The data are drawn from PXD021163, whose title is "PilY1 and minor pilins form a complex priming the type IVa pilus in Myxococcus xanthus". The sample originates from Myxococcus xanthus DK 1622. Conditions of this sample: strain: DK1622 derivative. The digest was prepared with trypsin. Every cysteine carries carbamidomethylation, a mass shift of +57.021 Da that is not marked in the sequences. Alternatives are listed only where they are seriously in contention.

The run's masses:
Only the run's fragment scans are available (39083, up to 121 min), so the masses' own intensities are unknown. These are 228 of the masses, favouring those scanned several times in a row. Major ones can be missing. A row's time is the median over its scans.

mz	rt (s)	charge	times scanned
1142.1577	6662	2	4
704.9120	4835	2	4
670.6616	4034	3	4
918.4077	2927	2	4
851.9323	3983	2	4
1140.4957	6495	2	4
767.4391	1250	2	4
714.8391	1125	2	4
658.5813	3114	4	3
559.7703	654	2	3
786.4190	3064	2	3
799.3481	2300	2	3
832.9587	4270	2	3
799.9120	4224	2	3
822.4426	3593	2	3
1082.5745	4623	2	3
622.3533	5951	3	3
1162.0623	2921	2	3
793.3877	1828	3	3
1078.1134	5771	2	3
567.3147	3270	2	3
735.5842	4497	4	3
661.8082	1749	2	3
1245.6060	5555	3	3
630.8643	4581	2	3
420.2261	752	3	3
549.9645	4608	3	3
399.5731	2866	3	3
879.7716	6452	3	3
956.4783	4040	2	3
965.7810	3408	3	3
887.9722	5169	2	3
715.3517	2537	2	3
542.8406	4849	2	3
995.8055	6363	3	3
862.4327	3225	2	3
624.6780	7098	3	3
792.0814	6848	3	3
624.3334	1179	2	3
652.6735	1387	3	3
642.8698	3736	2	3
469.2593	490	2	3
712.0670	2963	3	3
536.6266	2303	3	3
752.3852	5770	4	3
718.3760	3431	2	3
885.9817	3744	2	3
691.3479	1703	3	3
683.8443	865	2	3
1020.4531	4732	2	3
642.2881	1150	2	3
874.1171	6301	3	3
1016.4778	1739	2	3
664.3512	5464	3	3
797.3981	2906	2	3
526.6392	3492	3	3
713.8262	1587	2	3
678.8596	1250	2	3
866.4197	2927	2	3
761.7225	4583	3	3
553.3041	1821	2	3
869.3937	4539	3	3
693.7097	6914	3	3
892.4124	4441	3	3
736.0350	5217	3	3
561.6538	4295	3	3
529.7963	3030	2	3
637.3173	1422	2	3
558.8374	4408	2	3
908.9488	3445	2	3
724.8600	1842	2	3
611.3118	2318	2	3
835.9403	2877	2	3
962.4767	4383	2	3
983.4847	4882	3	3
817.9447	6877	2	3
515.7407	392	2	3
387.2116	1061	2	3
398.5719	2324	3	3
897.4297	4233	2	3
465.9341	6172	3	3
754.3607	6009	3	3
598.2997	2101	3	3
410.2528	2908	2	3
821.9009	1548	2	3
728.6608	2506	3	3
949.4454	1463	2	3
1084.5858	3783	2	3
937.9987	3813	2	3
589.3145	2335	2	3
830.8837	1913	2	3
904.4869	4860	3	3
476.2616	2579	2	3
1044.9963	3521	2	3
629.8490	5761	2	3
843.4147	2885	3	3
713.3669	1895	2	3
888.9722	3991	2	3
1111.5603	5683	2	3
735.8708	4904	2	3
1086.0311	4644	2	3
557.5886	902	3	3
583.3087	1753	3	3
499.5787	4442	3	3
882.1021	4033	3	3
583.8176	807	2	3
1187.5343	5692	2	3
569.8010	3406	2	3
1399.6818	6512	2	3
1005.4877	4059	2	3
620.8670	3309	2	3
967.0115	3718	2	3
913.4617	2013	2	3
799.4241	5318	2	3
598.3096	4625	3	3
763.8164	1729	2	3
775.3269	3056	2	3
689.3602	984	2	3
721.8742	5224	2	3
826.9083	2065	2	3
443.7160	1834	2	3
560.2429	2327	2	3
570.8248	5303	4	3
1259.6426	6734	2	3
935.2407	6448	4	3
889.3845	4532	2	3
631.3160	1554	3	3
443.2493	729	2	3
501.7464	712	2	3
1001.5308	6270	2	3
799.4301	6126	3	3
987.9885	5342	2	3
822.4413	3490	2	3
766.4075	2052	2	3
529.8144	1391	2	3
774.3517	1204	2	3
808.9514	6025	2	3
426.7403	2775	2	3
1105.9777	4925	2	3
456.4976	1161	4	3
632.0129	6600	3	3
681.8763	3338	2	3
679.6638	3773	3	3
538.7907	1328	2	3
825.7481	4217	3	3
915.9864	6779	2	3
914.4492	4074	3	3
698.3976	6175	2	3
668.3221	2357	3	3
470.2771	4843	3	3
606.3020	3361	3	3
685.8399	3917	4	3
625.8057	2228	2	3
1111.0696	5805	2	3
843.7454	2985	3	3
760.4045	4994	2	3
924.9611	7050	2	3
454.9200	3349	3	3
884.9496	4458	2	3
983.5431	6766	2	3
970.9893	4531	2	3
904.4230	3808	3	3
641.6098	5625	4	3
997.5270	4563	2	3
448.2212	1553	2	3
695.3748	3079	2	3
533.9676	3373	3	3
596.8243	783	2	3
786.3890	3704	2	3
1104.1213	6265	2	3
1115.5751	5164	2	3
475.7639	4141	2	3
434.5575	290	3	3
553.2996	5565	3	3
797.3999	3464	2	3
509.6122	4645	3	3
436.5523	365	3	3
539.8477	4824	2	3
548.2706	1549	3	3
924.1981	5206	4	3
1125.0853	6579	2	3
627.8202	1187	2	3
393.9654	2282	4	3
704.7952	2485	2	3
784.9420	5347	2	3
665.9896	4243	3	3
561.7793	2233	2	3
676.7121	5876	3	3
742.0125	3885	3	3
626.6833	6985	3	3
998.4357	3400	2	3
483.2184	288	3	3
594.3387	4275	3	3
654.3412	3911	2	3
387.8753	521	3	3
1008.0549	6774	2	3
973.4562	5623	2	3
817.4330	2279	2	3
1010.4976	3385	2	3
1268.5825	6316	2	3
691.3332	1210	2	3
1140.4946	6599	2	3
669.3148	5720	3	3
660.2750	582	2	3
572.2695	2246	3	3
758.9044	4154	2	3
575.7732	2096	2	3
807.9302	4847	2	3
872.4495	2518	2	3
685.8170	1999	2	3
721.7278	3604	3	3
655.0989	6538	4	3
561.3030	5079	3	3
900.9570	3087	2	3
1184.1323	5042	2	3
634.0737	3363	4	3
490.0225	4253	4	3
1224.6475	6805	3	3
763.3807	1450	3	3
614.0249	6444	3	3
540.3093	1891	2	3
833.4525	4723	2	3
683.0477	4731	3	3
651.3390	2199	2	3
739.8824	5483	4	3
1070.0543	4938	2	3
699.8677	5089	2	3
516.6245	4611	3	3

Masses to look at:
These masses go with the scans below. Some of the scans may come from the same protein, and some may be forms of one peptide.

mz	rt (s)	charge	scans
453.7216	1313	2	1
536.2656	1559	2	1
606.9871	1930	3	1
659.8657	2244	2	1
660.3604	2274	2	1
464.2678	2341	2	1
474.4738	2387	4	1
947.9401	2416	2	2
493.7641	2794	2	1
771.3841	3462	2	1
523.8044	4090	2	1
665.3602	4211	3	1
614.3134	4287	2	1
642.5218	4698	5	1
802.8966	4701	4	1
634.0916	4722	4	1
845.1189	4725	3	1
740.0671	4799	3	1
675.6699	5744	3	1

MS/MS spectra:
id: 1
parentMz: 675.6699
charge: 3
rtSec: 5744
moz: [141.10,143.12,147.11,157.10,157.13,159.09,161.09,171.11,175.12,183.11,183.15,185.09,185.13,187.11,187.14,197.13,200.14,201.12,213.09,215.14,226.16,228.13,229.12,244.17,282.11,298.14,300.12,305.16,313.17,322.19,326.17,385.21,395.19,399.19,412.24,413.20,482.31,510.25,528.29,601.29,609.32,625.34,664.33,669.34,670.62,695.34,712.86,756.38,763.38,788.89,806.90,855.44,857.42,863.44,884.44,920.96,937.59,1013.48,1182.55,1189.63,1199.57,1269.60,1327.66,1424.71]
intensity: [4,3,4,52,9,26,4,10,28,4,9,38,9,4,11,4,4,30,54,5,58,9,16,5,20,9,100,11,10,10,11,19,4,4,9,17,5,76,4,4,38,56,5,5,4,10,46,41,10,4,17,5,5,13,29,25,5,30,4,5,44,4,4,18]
Best hit: SPDLSTPKWEQFVGMFR
Certainty: firm
Ions assigned: 175.12 is y1; 322.19 is y2; 510.25 is y4; 609.32 is y5; 305.16 is y5^2; 756.38 is y6; 884.44 is y7; 1013.48 is y8; 1199.57 is y9; 1327.66 is y10; 664.33 is y10^2; 1424.71 is y11; 712.86 is y11^2; 763.38 is y12^2; 806.90 is y13^2; 863.44 is y14^2; 920.96 is y15^2; 185.09 is b2; 300.12 is b3; 413.20 is b4; 601.29 is b6; 1269.60 is b11; 1182.55 is y9-17; 282.11 is b3-18; 395.19 is b4-18; 157.10 is a2; 385.21 is a4; 183.11 is LS-18 internal; 201.12 is LS internal; 213.09 is PD internal; 226.16 is PK internal; 229.12 is DL internal; 326.17 is PDL internal; 412.24 is PKW internal; 669.34 is PKWEQ internal; 159.09 is immonium W

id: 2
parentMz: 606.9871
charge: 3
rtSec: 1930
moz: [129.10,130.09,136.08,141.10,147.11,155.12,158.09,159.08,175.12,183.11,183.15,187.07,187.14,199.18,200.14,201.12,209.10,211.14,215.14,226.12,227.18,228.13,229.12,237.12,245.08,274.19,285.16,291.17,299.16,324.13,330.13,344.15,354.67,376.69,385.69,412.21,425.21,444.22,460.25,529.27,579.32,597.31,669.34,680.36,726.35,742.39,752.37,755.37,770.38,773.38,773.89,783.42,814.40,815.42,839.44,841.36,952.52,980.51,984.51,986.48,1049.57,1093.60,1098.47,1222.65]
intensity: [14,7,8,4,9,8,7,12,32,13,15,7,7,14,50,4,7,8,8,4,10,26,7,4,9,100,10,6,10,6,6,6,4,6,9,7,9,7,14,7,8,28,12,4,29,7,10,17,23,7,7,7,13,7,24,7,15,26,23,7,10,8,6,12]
Best hit: DATRPQTPIIEHADVR
Certainty: firm
Ions assigned: 175.12 is y1; 274.19 is y2; 460.25 is y4; 597.31 is y5; 299.16 is y5^2; 726.35 is y6; 839.44 is y7; 952.52 is y8; 1049.57 is y9; 187.07 is b2; 444.22 is b4; 669.34 is b6; 770.38 is b7; 385.69 is b7^2; 980.51 is b9; 1093.60 is b10; 1222.65 is b11; 680.36 is b12^2; 773.38 is b14^2; 158.09 is y1-17; 354.67 is y6-18^2; 752.37 is b7-18; 376.69 is b7-18^2; 425.21 is b8-18^2; 159.08 is a2; 742.39 is a7; 183.15 is PI-28 internal; 199.18 is II-28 internal; 209.10 is HA internal; 211.14 is PI internal; 226.12 is PQ internal; 227.18 is II internal; 324.13 is HAD internal; 773.89 is b14^2 13C

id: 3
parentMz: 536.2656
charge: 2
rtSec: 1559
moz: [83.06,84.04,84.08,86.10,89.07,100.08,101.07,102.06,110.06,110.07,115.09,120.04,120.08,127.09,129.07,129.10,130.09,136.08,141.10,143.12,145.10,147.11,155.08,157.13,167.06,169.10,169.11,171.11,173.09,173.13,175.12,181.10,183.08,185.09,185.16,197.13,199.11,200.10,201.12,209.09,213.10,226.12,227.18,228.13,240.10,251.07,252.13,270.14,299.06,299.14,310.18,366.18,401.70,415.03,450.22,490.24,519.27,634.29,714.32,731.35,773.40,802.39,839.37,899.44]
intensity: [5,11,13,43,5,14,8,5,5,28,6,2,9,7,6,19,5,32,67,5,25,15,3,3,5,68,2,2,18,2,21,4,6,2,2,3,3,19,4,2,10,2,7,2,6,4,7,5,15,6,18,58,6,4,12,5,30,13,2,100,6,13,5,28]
Best hit: ATPAPDGTWR
Certainty: firm
Ions assigned: 175.12 is y1; 519.27 is y4; 634.29 is y5; 731.35 is y6; 366.18 is y6^2; 802.39 is y7; 401.70 is y7^2; 899.44 is y8; 450.22 is y8^2; 173.09 is b2; 270.14 is b3; 714.32 is y6-17; 155.08 is b2-18; 252.13 is b3-18; 145.10 is a2

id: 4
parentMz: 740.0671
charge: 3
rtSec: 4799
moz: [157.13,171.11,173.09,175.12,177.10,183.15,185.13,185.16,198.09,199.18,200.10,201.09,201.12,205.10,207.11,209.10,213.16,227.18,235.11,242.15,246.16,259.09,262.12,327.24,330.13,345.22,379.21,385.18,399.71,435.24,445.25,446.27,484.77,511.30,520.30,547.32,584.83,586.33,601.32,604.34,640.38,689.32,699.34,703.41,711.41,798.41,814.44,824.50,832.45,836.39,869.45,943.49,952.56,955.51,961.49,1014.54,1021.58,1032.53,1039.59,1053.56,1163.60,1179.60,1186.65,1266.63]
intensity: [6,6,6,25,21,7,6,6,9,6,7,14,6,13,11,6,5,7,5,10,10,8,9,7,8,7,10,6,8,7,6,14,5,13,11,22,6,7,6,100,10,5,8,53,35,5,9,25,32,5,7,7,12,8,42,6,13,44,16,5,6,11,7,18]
Best hit: KVVAGGGAALQSFAEEVGTTVAR
Certainty: firm
Ions assigned: 175.12 is y1; 246.16 is y2; 345.22 is y3; 446.27 is y4; 547.32 is y5; 604.34 is y6; 703.41 is y7; 832.45 is y8; 961.49 is y9; 1032.53 is y10; 1179.60 is y11; 1266.63 is y12; 327.24 is b3; 640.38 is b8; 711.41 is b9; 824.50 is b10; 952.56 is b11; 1039.59 is b12; 520.30 is b12^2; 1186.65 is b13; 586.33 is y6-18; 814.44 is y8-18; 943.49 is y9-18; 1021.58 is b12-18; 511.30 is b12-18^2; 584.83 is b13-18^2; 157.13 is AL-28 internal; 171.11 is VA internal; 173.09 is AE-28 internal; 185.13 is AL internal; 200.10 is GAA internal; 201.09 is AE internal; 201.12 is TV internal; 207.11 is SF-28 internal; 235.11 is SF internal; 242.15 is LQ internal; 259.09 is EE internal; 330.13 is AEE internal

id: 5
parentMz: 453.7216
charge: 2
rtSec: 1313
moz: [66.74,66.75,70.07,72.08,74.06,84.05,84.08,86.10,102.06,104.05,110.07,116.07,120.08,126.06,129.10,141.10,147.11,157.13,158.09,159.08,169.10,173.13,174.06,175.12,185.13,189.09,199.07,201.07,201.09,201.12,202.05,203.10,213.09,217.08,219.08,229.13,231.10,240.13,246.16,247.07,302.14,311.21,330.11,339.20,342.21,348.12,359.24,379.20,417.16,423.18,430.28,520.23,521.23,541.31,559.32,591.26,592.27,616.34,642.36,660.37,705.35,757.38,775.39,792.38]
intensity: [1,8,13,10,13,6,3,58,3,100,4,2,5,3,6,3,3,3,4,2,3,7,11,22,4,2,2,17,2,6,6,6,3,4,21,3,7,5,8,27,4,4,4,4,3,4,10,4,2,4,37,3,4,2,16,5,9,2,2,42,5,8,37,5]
Best hit: MDTEALAR
Certainty: firm
Ions assigned: 175.12 is y1; 246.16 is y2; 359.24 is y3; 430.28 is y4; 559.32 is y5; 660.37 is y6; 775.39 is y7; 247.07 is b2; 348.12 is b3; 158.09 is y1-17; 229.13 is y2-17; 342.21 is y3-17; 541.31 is y5-18; 642.36 is y6-18; 757.38 is y7-18; 379.20 is y7-18^2; 330.11 is b3-18; 219.08 is a2; 157.13 is AL-28 internal; 185.13 is AL internal; 189.09 is DT-28 internal; 199.07 is DT-18 internal; 201.09 is EA internal; 203.10 is TE-28 internal; 213.09 is TE-18 internal; 217.08 is DT internal; 231.10 is TE internal; 417.16 is DTEA internal; 74.06 is immonium T; 84.05 is immonium E-18; 86.10 is immonium L/I; 102.06 is immonium E; 104.05 is immonium M

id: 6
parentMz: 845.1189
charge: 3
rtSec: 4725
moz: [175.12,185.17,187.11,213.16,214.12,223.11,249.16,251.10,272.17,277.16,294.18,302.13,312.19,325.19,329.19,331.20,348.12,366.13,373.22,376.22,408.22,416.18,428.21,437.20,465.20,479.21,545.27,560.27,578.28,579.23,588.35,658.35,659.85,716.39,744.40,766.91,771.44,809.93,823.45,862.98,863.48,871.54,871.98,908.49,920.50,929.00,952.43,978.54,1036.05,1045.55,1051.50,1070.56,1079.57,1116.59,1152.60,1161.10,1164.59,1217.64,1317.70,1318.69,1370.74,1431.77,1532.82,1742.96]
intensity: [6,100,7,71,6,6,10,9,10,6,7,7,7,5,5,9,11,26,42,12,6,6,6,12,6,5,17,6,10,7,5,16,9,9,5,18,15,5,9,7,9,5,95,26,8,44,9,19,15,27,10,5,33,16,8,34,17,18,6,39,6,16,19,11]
Best hit: VLYSDVNPLTITTAHHLLGDTPR
Certainty: firm
Ions assigned: 175.12 is y1; 272.17 is y2; 373.22 is y3; 545.27 is y5; 658.35 is y6; 771.44 is y7; 908.49 is y8; 1045.55 is y9; 1116.59 is y10; 1217.64 is y11; 1318.69 is y12; 659.85 is y12^2; 1431.77 is y13; 716.39 is y13^2; 1532.82 is y14; 766.91 is y14^2; 823.45 is y15^2; 1742.96 is y16; 871.98 is y16^2; 929.00 is y17^2; 978.54 is y18^2; 1036.05 is y19^2; 1079.57 is y20^2; 1161.10 is y21^2; 213.16 is b2; 376.22 is b3; 578.28 is b5; 862.98 is y16-18^2; 920.50 is y17-17^2; 1070.56 is y20-18^2; 560.27 is b5-18; 185.17 is a2; 214.12 is VN internal; 223.11 is YS-28 internal; 249.16 is LY-28 internal; 251.10 is YS internal; 277.16 is LY internal; 294.18 is PLT-18 internal; 302.13 is SDV internal; 312.19 is PLT internal; 325.19 is NPL internal; 348.12 is YSD-18 internal; 366.13 is YSD internal; 416.18 is SDVN internal; 465.20 is YSDV internal; 479.21 is LYSD internal; 863.48 is y16-18^2 13C
Probably co-isolated: EINAVIVFDVSGEGGGK [z=2] - 428.21 is b4; 952.43 is y10; 1051.50 is y11; 1164.59 is y12

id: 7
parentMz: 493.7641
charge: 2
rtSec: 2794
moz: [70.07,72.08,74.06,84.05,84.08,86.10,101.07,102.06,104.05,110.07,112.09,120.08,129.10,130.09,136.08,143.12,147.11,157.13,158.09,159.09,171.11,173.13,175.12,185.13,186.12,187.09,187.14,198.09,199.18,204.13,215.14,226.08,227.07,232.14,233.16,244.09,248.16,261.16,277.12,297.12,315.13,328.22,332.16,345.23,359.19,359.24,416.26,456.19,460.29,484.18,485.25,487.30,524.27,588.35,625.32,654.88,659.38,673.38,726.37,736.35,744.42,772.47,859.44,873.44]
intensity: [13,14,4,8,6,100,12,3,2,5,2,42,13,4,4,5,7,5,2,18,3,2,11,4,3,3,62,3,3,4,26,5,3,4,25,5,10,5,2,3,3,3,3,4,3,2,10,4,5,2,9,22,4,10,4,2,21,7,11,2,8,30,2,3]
Best hit: LFTTFETK
Certainty: firm
Ions assigned: 147.11 is y1; 248.16 is y2; 524.27 is y4; 625.32 is y5; 726.37 is y6; 873.44 is y7; 261.16 is b2; 129.10 is y1-18; 130.09 is y1-17; 359.19 is y3-18; 233.16 is a2; 485.25 is p-17^2; 74.06 is immonium T; 84.05 is immonium E-18; 84.08 is immonium K-17; 86.10 is immonium L/I; 102.06 is immonium E; 120.08 is immonium F
Probably co-isolated: TLLAQTLAR [z=2] - 175.12 is y1; 215.14 is b2; 328.22 is b3; 359.24 is y3; 460.29 is y4; 588.35 is y5; 659.38 is y6; 772.47 is y7

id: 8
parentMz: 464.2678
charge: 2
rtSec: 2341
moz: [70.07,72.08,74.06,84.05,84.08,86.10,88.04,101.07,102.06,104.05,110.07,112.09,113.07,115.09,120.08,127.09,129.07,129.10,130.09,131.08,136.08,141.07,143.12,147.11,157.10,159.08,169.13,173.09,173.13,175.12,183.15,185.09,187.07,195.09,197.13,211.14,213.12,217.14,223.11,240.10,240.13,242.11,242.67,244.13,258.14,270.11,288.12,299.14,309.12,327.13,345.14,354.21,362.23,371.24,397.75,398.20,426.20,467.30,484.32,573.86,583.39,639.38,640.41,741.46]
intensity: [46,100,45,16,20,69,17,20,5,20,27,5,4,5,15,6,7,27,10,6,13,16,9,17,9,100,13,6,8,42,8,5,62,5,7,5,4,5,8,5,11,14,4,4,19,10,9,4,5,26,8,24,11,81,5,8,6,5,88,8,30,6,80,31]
Best hit: DATGVLPVR
Certainty: firm
Ions assigned: 175.12 is y1; 371.24 is y3; 484.32 is y4; 242.67 is y4^2; 583.39 is y5; 640.41 is y6; 741.46 is y7; 187.07 is b2; 288.12 is b3; 345.14 is b4; 354.21 is y3-17; 467.30 is y4-17; 362.23 is y7-18^2; 397.75 is y8-18^2; 270.11 is b3-18; 327.13 is b4-18; 426.20 is b5-18; 88.04 is a1; 159.08 is a2; 129.10 is GV-28 internal; 157.10 is GV internal; 169.13 is PV-28 internal; 173.09 is AT internal; 183.15 is LP-28 internal; 197.13 is PV internal; 211.14 is LP internal; 240.13 is TGV-18 internal; 258.14 is TGV internal; 70.07 is immonium P; 72.08 is immonium V; 74.06 is immonium T; 86.10 is immonium L/I; 112.09 is immonium R-17

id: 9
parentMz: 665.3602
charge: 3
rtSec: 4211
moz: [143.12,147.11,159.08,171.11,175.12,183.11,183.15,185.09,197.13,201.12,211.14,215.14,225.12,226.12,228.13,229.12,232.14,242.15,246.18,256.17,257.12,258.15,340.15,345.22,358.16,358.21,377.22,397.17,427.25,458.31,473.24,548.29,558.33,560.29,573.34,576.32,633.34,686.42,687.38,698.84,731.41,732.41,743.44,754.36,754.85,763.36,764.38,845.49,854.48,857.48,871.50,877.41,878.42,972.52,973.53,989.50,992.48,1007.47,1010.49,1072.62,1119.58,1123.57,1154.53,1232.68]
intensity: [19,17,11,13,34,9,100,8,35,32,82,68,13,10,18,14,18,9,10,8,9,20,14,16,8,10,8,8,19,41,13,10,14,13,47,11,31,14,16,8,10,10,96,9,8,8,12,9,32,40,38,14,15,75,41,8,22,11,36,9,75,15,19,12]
Best hit: LNSIHEGTTGIQGLDLLGR
Certainty: firm
Ions assigned: 175.12 is y1; 232.14 is y2; 345.22 is y3; 458.31 is y4; 573.34 is y5; 686.42 is y6; 743.44 is y7; 871.50 is y8; 228.13 is b2; 1010.49 is b10; 1123.57 is b11; 854.48 is y8-17; 427.25 is y8-18^2; 992.48 is b10-18
Probably co-isolated: EIDLENKFENMGAQMVK [z=3] - 147.11 is y1; 246.18 is y2; 358.16 is b3; 377.22 is y3; 576.32 is y5; 633.34 is y6; 764.38 is y7; 878.42 is y8; 989.50 is b8; 1007.47 is y9; 1154.53 is y10

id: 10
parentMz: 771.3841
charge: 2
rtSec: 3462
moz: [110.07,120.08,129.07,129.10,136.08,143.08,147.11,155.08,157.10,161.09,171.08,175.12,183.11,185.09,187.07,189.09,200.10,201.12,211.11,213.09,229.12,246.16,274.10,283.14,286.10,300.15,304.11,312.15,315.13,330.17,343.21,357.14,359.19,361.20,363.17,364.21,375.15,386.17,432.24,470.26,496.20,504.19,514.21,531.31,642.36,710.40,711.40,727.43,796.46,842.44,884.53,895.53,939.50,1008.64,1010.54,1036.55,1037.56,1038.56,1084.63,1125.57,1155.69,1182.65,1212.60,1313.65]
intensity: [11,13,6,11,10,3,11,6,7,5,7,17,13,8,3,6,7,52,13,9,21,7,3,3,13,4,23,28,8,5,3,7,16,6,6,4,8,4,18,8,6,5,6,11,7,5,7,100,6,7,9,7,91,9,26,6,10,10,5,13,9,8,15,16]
Best hit: EVTSDAPDPVVAWR
Certainty: firm
Ions assigned: 175.12 is y1; 361.20 is y2; 432.24 is y3; 531.31 is y4; 727.43 is y6; 842.44 is y7; 939.50 is y8; 470.26 is y8^2; 1010.54 is y9; 1125.57 is y10; 1212.60 is y11; 1313.65 is y12; 229.12 is b2; 330.17 is b3; 710.40 is y6-17; 211.11 is b2-18; 312.15 is b3-18; 514.21 is b5-18; 201.12 is a2; 161.09 is TS-28 internal; 171.08 is TS-18 internal; 185.09 is PD-28 internal; 187.07 is DA internal; 189.09 is TS internal; 213.09 is PD internal; 274.10 is SDA internal; 286.10 is TSD-18 internal; 304.11 is TSD internal; 375.15 is TSDA internal

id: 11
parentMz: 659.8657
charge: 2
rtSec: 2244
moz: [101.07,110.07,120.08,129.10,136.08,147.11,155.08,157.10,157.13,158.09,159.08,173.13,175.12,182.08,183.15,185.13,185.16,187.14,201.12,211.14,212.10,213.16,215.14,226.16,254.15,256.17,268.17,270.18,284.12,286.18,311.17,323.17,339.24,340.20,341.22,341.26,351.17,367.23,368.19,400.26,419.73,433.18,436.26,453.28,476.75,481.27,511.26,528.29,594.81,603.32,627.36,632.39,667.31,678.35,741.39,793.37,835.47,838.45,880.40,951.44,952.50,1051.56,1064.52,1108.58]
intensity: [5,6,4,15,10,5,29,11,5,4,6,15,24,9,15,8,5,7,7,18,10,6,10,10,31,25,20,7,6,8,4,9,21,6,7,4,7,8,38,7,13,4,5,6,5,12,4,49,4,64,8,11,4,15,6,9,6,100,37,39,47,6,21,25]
Best hit: IPGVNPNVPNAAR
Certainty: firm
Ions assigned: 175.12 is y1; 528.29 is y5; 627.36 is y6; 838.45 is y8; 419.73 is y8^2; 952.50 is y9; 476.75 is y9^2; 1051.56 is y10; 1108.58 is y11; 603.32 is y12^2; 211.14 is b2; 268.17 is b3; 367.23 is b4; 481.27 is b5; 158.09 is y1-17; 511.26 is y5-17; 594.81 is y12-17^2; 183.15 is a2; 339.24 is a4; 453.28 is a5; 129.10 is GV-28 internal; 155.08 is PG internal; 157.10 is GV internal; 212.10 is NP internal; 254.15 is PGV internal; 311.17 is VNP internal; 368.19 is PGVN internal

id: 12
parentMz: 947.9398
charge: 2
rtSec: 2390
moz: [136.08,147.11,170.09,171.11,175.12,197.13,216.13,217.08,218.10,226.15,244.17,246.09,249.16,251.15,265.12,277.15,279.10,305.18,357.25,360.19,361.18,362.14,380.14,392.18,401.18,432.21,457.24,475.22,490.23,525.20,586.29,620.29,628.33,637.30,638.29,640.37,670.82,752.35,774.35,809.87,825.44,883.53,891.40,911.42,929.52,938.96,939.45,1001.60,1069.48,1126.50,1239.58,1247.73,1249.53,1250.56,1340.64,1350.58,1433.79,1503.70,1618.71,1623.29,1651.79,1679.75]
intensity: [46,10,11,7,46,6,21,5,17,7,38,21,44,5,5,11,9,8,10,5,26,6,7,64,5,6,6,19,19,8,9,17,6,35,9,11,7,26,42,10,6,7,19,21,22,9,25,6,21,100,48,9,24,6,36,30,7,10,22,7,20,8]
Best hit: IYDYTLGGTHHFEADR
Certainty: firm
Ions assigned: 175.12 is y1; 361.18 is y3; 490.23 is y4; 637.30 is y5; 774.35 is y6; 911.42 is y7; 1069.48 is y9; 1126.50 is y10; 1239.58 is y11; 620.29 is y11^2; 1340.64 is y12; 670.82 is y12^2; 1503.70 is y13; 752.35 is y13^2; 1618.71 is y14; 809.87 is y14^2; 891.40 is y15^2; 277.15 is b2; 392.18 is b3; 638.29 is b5-18; 249.16 is a2; 171.11 is LG internal; 265.12 is YT internal; 279.10 is YD internal; 362.14 is DYT-18 internal; 380.14 is DYT internal; 136.08 is immonium Y
Probably co-isolated: NMSEGEFVNVRPYKPK [z=2] - 147.11 is y1; 244.17 is y2; 246.09 is b2; 1001.60 is y8; 1247.73 is y10; 1433.79 is y12; 1651.79 is b14

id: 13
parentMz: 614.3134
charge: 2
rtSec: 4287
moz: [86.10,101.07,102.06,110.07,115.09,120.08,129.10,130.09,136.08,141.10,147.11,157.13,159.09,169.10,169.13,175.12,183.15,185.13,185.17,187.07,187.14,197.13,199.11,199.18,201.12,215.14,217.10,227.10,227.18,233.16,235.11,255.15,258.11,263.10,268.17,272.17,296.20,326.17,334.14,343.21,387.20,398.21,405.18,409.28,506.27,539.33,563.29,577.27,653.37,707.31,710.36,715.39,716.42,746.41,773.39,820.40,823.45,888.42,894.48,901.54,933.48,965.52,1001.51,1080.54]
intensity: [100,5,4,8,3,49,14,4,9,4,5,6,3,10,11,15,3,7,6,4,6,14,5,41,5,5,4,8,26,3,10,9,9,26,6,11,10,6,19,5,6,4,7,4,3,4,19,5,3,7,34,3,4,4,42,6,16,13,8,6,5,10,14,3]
Best hit: FDAALFGYAPR
Certainty: firm
Ions assigned: 175.12 is y1; 272.17 is y2; 343.21 is y3; 506.27 is y4; 563.29 is y5; 710.36 is y6; 823.45 is y7; 894.48 is y8; 965.52 is y9; 1080.54 is y10; 263.10 is b2; 334.14 is b3; 405.18 is b4; 255.15 is y2-17; 235.11 is a2; 141.10 is AP-28 internal; 157.13 is AL-28 internal; 169.10 is AP internal; 185.13 is AL internal; 187.07 is DA internal; 258.11 is DAA internal; 86.10 is immonium L/I; 120.08 is immonium F; 136.08 is immonium Y

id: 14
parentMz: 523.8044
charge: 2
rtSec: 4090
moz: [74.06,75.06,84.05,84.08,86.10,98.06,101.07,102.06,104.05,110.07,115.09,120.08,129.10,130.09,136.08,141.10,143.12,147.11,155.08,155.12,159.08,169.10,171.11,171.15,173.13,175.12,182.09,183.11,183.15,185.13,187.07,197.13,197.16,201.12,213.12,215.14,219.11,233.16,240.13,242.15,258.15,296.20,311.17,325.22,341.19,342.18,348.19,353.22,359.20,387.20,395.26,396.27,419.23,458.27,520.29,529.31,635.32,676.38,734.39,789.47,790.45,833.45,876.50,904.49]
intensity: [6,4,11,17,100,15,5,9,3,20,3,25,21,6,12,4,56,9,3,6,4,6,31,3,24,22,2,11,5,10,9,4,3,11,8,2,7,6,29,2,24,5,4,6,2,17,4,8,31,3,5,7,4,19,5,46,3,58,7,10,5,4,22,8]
Best hit: GISLFAVPSR
Certainty: firm
Ions assigned: 175.12 is y1; 359.20 is y3; 458.27 is y4; 529.31 is y5; 676.38 is y6; 789.47 is y7; 876.50 is y8; 171.11 is b2; 258.15 is b3; 341.19 is y3-18; 342.18 is y3-17; 240.13 is b3-18; 353.22 is b4-18; 143.12 is a2; 173.13 is IS-28 internal; 183.11 is IS-18 internal; 197.13 is VP internal; 201.12 is IS internal; 219.11 is FA internal; 348.19 is SLF internal; 419.23 is SLFA internal; 86.10 is immonium L/I; 120.08 is immonium F

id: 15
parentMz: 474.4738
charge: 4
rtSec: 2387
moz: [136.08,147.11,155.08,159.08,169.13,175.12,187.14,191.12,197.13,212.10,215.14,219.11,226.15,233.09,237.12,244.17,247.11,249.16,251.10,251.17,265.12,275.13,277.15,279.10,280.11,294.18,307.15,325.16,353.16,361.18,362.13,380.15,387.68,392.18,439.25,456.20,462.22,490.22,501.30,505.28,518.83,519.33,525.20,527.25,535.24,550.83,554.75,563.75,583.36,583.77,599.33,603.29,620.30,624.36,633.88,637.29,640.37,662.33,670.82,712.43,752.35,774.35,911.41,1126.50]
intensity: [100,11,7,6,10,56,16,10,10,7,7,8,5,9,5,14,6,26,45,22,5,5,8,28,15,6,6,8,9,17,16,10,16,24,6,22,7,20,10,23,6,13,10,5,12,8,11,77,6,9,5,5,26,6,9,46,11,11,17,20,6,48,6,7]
Same neutral mass as scan 12, in a different charge state and at about the same time. The peaks in common include scan 12's y4, y5, y6, y7, y10, y11^2, y12^2 and y13^2.
Best hit: IYDYTLGGTHHFEADR
Certainty: firm
Ions assigned: 175.12 is y1; 361.18 is y3; 490.22 is y4; 637.29 is y5; 774.35 is y6; 387.68 is y6^2; 911.41 is y7; 535.24 is y9^2; 1126.50 is y10; 563.75 is y10^2; 620.30 is y11^2; 670.82 is y12^2; 752.35 is y13^2; 277.15 is b2; 392.18 is b3; 554.75 is y10-18^2; 249.16 is a2; 159.08 is GT internal; 187.14 is TL-28 internal; 197.13 is TL-18 internal; 215.14 is TL internal; 237.12 is YT-28 internal; 247.11 is YT-18 internal; 251.10 is YD-28 internal; 265.12 is YT internal; 275.13 is HH internal; 279.10 is YD internal; 353.16 is GGTH internal; 362.13 is DYT-18 internal; 380.15 is DYT internal; 136.08 is immonium Y

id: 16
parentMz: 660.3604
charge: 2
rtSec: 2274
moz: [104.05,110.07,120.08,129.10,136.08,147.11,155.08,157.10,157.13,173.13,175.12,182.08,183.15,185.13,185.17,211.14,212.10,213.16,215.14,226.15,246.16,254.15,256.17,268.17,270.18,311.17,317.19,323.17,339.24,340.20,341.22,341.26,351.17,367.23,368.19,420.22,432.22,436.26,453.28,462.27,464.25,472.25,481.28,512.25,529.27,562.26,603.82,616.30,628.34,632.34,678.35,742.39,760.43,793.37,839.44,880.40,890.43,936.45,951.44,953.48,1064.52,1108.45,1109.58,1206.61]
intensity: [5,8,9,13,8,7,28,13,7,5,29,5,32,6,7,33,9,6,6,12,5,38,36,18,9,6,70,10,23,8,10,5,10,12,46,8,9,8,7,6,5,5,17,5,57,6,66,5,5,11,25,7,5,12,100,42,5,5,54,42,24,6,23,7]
Against scan 11, this peptide measures about 0.99 Da heavier. Recurring here: scan 11's b2, b3, b4, b5 and y1. Moved by the same mass, divided by the ion's charge: scan 11's y5 to 529.27, y6 to 628.34, y8 to 839.44, y8^2 to 420.22, y9 to 953.48.
Best hit: IPGVNPNVPN[+0.9840]AAR
Certainty: firm
Ions assigned: 175.12 is y1; 246.16 is y2; 317.19 is y3; 432.22 is y4; 529.27 is y5; 628.34 is y6; 742.39 is y7; 839.44 is y8; 420.22 is y8^2; 953.48 is y9; 1109.58 is y11; 603.82 is y12^2; 211.14 is b2; 268.17 is b3; 367.23 is b4; 481.28 is b5; 512.25 is y5-17; 936.45 is y9-17; 464.25 is b5-17; 183.15 is a2; 339.24 is a4; 453.28 is a5; 129.10 is GV-28 internal; 155.08 is PG internal; 157.10 is GV internal; 212.10 is NP internal; 254.15 is PGV internal; 311.17 is VNP internal; 368.19 is PGVN internal

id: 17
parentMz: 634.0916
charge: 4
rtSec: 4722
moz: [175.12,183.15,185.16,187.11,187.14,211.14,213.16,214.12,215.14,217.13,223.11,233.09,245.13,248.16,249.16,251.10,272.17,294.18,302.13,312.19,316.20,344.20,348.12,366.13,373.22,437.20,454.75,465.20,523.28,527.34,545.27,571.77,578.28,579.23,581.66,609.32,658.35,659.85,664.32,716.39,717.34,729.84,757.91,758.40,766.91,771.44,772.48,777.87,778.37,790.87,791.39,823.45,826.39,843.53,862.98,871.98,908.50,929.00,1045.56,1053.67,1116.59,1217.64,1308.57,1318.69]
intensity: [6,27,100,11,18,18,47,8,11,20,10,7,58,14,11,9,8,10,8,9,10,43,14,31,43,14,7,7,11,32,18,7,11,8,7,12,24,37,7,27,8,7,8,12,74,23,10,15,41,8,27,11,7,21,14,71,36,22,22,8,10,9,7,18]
The same neutral mass as scan 6, at another charge and at about the same time. Shared peaks include scan 6's y11, y12, y12^2, y13^2, y14^2, y15^2, y16^2 and y17^2.
Best hit: VLYSDVNPLTITTAHHLLGDTPR
Certainty: firm
Ions assigned: 175.12 is y1; 272.17 is y2; 373.22 is y3; 545.27 is y5; 658.35 is y6; 771.44 is y7; 908.50 is y8; 454.75 is y8^2; 1045.56 is y9; 523.28 is y9^2; 1116.59 is y10; 1217.64 is y11; 609.32 is y11^2; 1318.69 is y12; 659.85 is y12^2; 716.39 is y13^2; 766.91 is y14^2; 823.45 is y15^2; 871.98 is y16^2; 581.66 is y16^3; 929.00 is y17^2; 213.16 is b2; 578.28 is b5; 791.39 is b7; 757.91 is y14-18^2; 758.40 is y14-17^2; 862.98 is y16-18^2; 185.16 is a2; 183.15 is PL-28 internal; 187.14 is LT-28 internal; 211.14 is PL internal; 214.12 is VN internal; 215.14 is LT internal; 223.11 is YS-28 internal; 233.09 is YS-18 internal; 251.10 is YS internal; 294.18 is PLT-18 internal; 302.13 is SDV internal; 312.19 is PLT internal; 348.12 is YSD-18 internal; 366.13 is YSD internal; 465.20 is YSDV internal

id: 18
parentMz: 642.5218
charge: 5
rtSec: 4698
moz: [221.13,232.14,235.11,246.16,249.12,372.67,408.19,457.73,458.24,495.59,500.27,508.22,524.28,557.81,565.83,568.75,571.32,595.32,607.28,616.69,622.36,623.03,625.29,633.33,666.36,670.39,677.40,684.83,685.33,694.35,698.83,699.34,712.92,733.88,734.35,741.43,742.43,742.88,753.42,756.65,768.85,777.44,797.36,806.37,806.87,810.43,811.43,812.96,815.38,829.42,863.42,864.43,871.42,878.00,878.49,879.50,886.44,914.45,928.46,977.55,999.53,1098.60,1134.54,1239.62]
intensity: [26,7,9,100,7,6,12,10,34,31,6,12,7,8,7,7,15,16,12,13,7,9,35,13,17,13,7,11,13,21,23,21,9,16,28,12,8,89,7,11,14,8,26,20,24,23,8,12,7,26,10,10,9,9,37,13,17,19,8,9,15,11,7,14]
Best hit: LAADGFHHWVDFASGLPTGDHVHAVLPDAR
Certainty: firm
Ions assigned: 246.16 is y2; 458.24 is y4; 571.32 is y5; 670.39 is y6; 741.43 is y7; 878.49 is y8; 977.55 is y9; 557.81 is y10^2; 694.35 is y13^2; 742.88 is y14^2; 495.59 is y14^3; 1134.54 is b10; 625.29 is b11^2; 698.83 is b12^2; 734.35 is b13^2; 806.37 is b15^2; 733.88 is y14-18^2; 768.85 is b14-18^2; 797.36 is b15-18^2; 508.22 is PTGDH internal; 607.28 is PTGDHV internal; 806.87 is b15^2 13C

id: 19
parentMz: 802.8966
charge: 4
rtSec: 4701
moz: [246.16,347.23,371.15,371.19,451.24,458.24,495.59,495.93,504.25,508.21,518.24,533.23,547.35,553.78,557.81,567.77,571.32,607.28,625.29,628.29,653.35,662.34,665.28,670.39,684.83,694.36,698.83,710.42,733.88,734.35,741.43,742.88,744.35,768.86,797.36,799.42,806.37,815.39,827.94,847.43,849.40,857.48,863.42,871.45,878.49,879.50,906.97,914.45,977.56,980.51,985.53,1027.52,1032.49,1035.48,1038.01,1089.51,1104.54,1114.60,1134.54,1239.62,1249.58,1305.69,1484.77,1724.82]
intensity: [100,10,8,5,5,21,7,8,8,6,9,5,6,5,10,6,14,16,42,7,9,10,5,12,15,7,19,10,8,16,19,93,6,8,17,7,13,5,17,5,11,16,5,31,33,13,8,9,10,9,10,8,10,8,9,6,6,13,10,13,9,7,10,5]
Same neutral mass as scan 18, in a different charge state and at about the same time. The peaks in common include scan 18's y6, y7, y8, y9, y10^2, y13^2, y14^2 and y14^3.
Best hit: LAADGFHHWVDFASGLPTGDHVHAVLPDAR
Certainty: firm
Ions assigned: 246.16 is y2; 458.24 is y4; 571.32 is y5; 670.39 is y6; 741.43 is y7; 878.49 is y8; 977.56 is y9; 557.81 is y10^2; 694.36 is y13^2; 1484.77 is y14; 742.88 is y14^2; 495.59 is y14^3; 799.42 is y15^2; 827.94 is y16^2; 871.45 is y17^2; 906.97 is y18^2; 980.51 is y19^2; 1038.01 is y20^2; 1032.49 is y29^3; 371.19 is b4; 849.40 is b8; 1035.48 is b9; 518.24 is b9^2; 1134.54 is b10; 567.77 is b10^2; 1249.58 is b11; 625.29 is b11^2; 698.83 is b12^2; 734.35 is b13^2; 806.37 is b15^2; 1724.82 is b16; 733.88 is y14-18^2; 768.86 is b14-18^2; 797.36 is b15-18^2; 508.21 is PTGDH internal; 607.28 is PTGDHV internal; 495.93 is y14^3 13C

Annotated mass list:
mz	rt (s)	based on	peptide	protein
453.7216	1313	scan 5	MDTEALAR	Methyltransferase (Q1DA09)
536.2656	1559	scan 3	ATPAPDGTWR	Acyl-CoA dehydrogenase family protein (Q1DE63)
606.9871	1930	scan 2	DATRPQTPIIEHADVR	Acyl-CoA dehydrogenase family protein (Q1DE63)
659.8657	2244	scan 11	IPGVNPNVPNAAR	Methyltransferase (Q1DA09)
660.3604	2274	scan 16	IPGVNPNVPN[+0.9840]AAR	Methyltransferase (Q1DA09)
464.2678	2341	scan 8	DATGVLPVR	Methyltransferase (Q1DA09)
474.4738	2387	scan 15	IYDYTLGGTHHFEADR	Methyltransferase (Q1DA09)
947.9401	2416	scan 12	IYDYTLGGTHHFEADR	Methyltransferase (Q1DA09)
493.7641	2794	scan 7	LFTTFETK	Methyltransferase (Q1DA09)
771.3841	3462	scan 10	EVTSDAPDPVVAWR	Polyketide synthase type I (Q1D6B6)
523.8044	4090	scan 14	GISLFAVPSR	Acyl-CoA dehydrogenase family protein (Q1DE63)
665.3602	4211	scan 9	LNSIHEGTTGIQGLDLLGR	Acyl-CoA dehydrogenase family protein (Q1DE63)
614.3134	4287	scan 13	FDAALFGYAPR	Polyketide synthase type I (Q1D6B6)
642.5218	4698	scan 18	LAADGFHHWVDFASGLPTGDHVHAVLPDAR	Methyltransferase (Q1DA09)
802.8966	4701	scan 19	LAADGFHHWVDFASGLPTGDHVHAVLPDAR	Methyltransferase (Q1DA09)
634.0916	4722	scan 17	VLYSDVNPLTITTAHHLLGDTPR	Methyltransferase (Q1DA09)
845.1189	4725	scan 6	VLYSDVNPLTITTAHHLLGDTPR	Methyltransferase (Q1DA09)
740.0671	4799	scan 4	KVVAGGGAALQSFAEEVGTTVAR	Acyl-CoA dehydrogenase family protein (Q1DE63)
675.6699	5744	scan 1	SPDLSTPKWEQFVGMFR	Methyltransferase (Q1DA09)

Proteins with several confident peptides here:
- Scans 1, 5, 6, 7, 8, 11, 12, 15, 16, 17, 18 and 19: 8 peptides of Methyltransferase (MXAN_2293, Q1DA09). These scans cover residues 1-37, 68-120, 183-207 and 231-239 of its 269 residues.
- Scans 2, 3, 4, 9 and 14: 5 peptides of Acyl-CoA dehydrogenase family protein (MXAN_0797, Q1DE63). These scans cover residues 185-194, 230-239, 336-351 and 440-481 of its 602 residues.
- Scans 10 and 13: 2 peptides of Polyketide synthase type I (MXAN_3620, Q1D6B6). These scans cover residues 80-90 and 1098-1111 of its 1507 residues.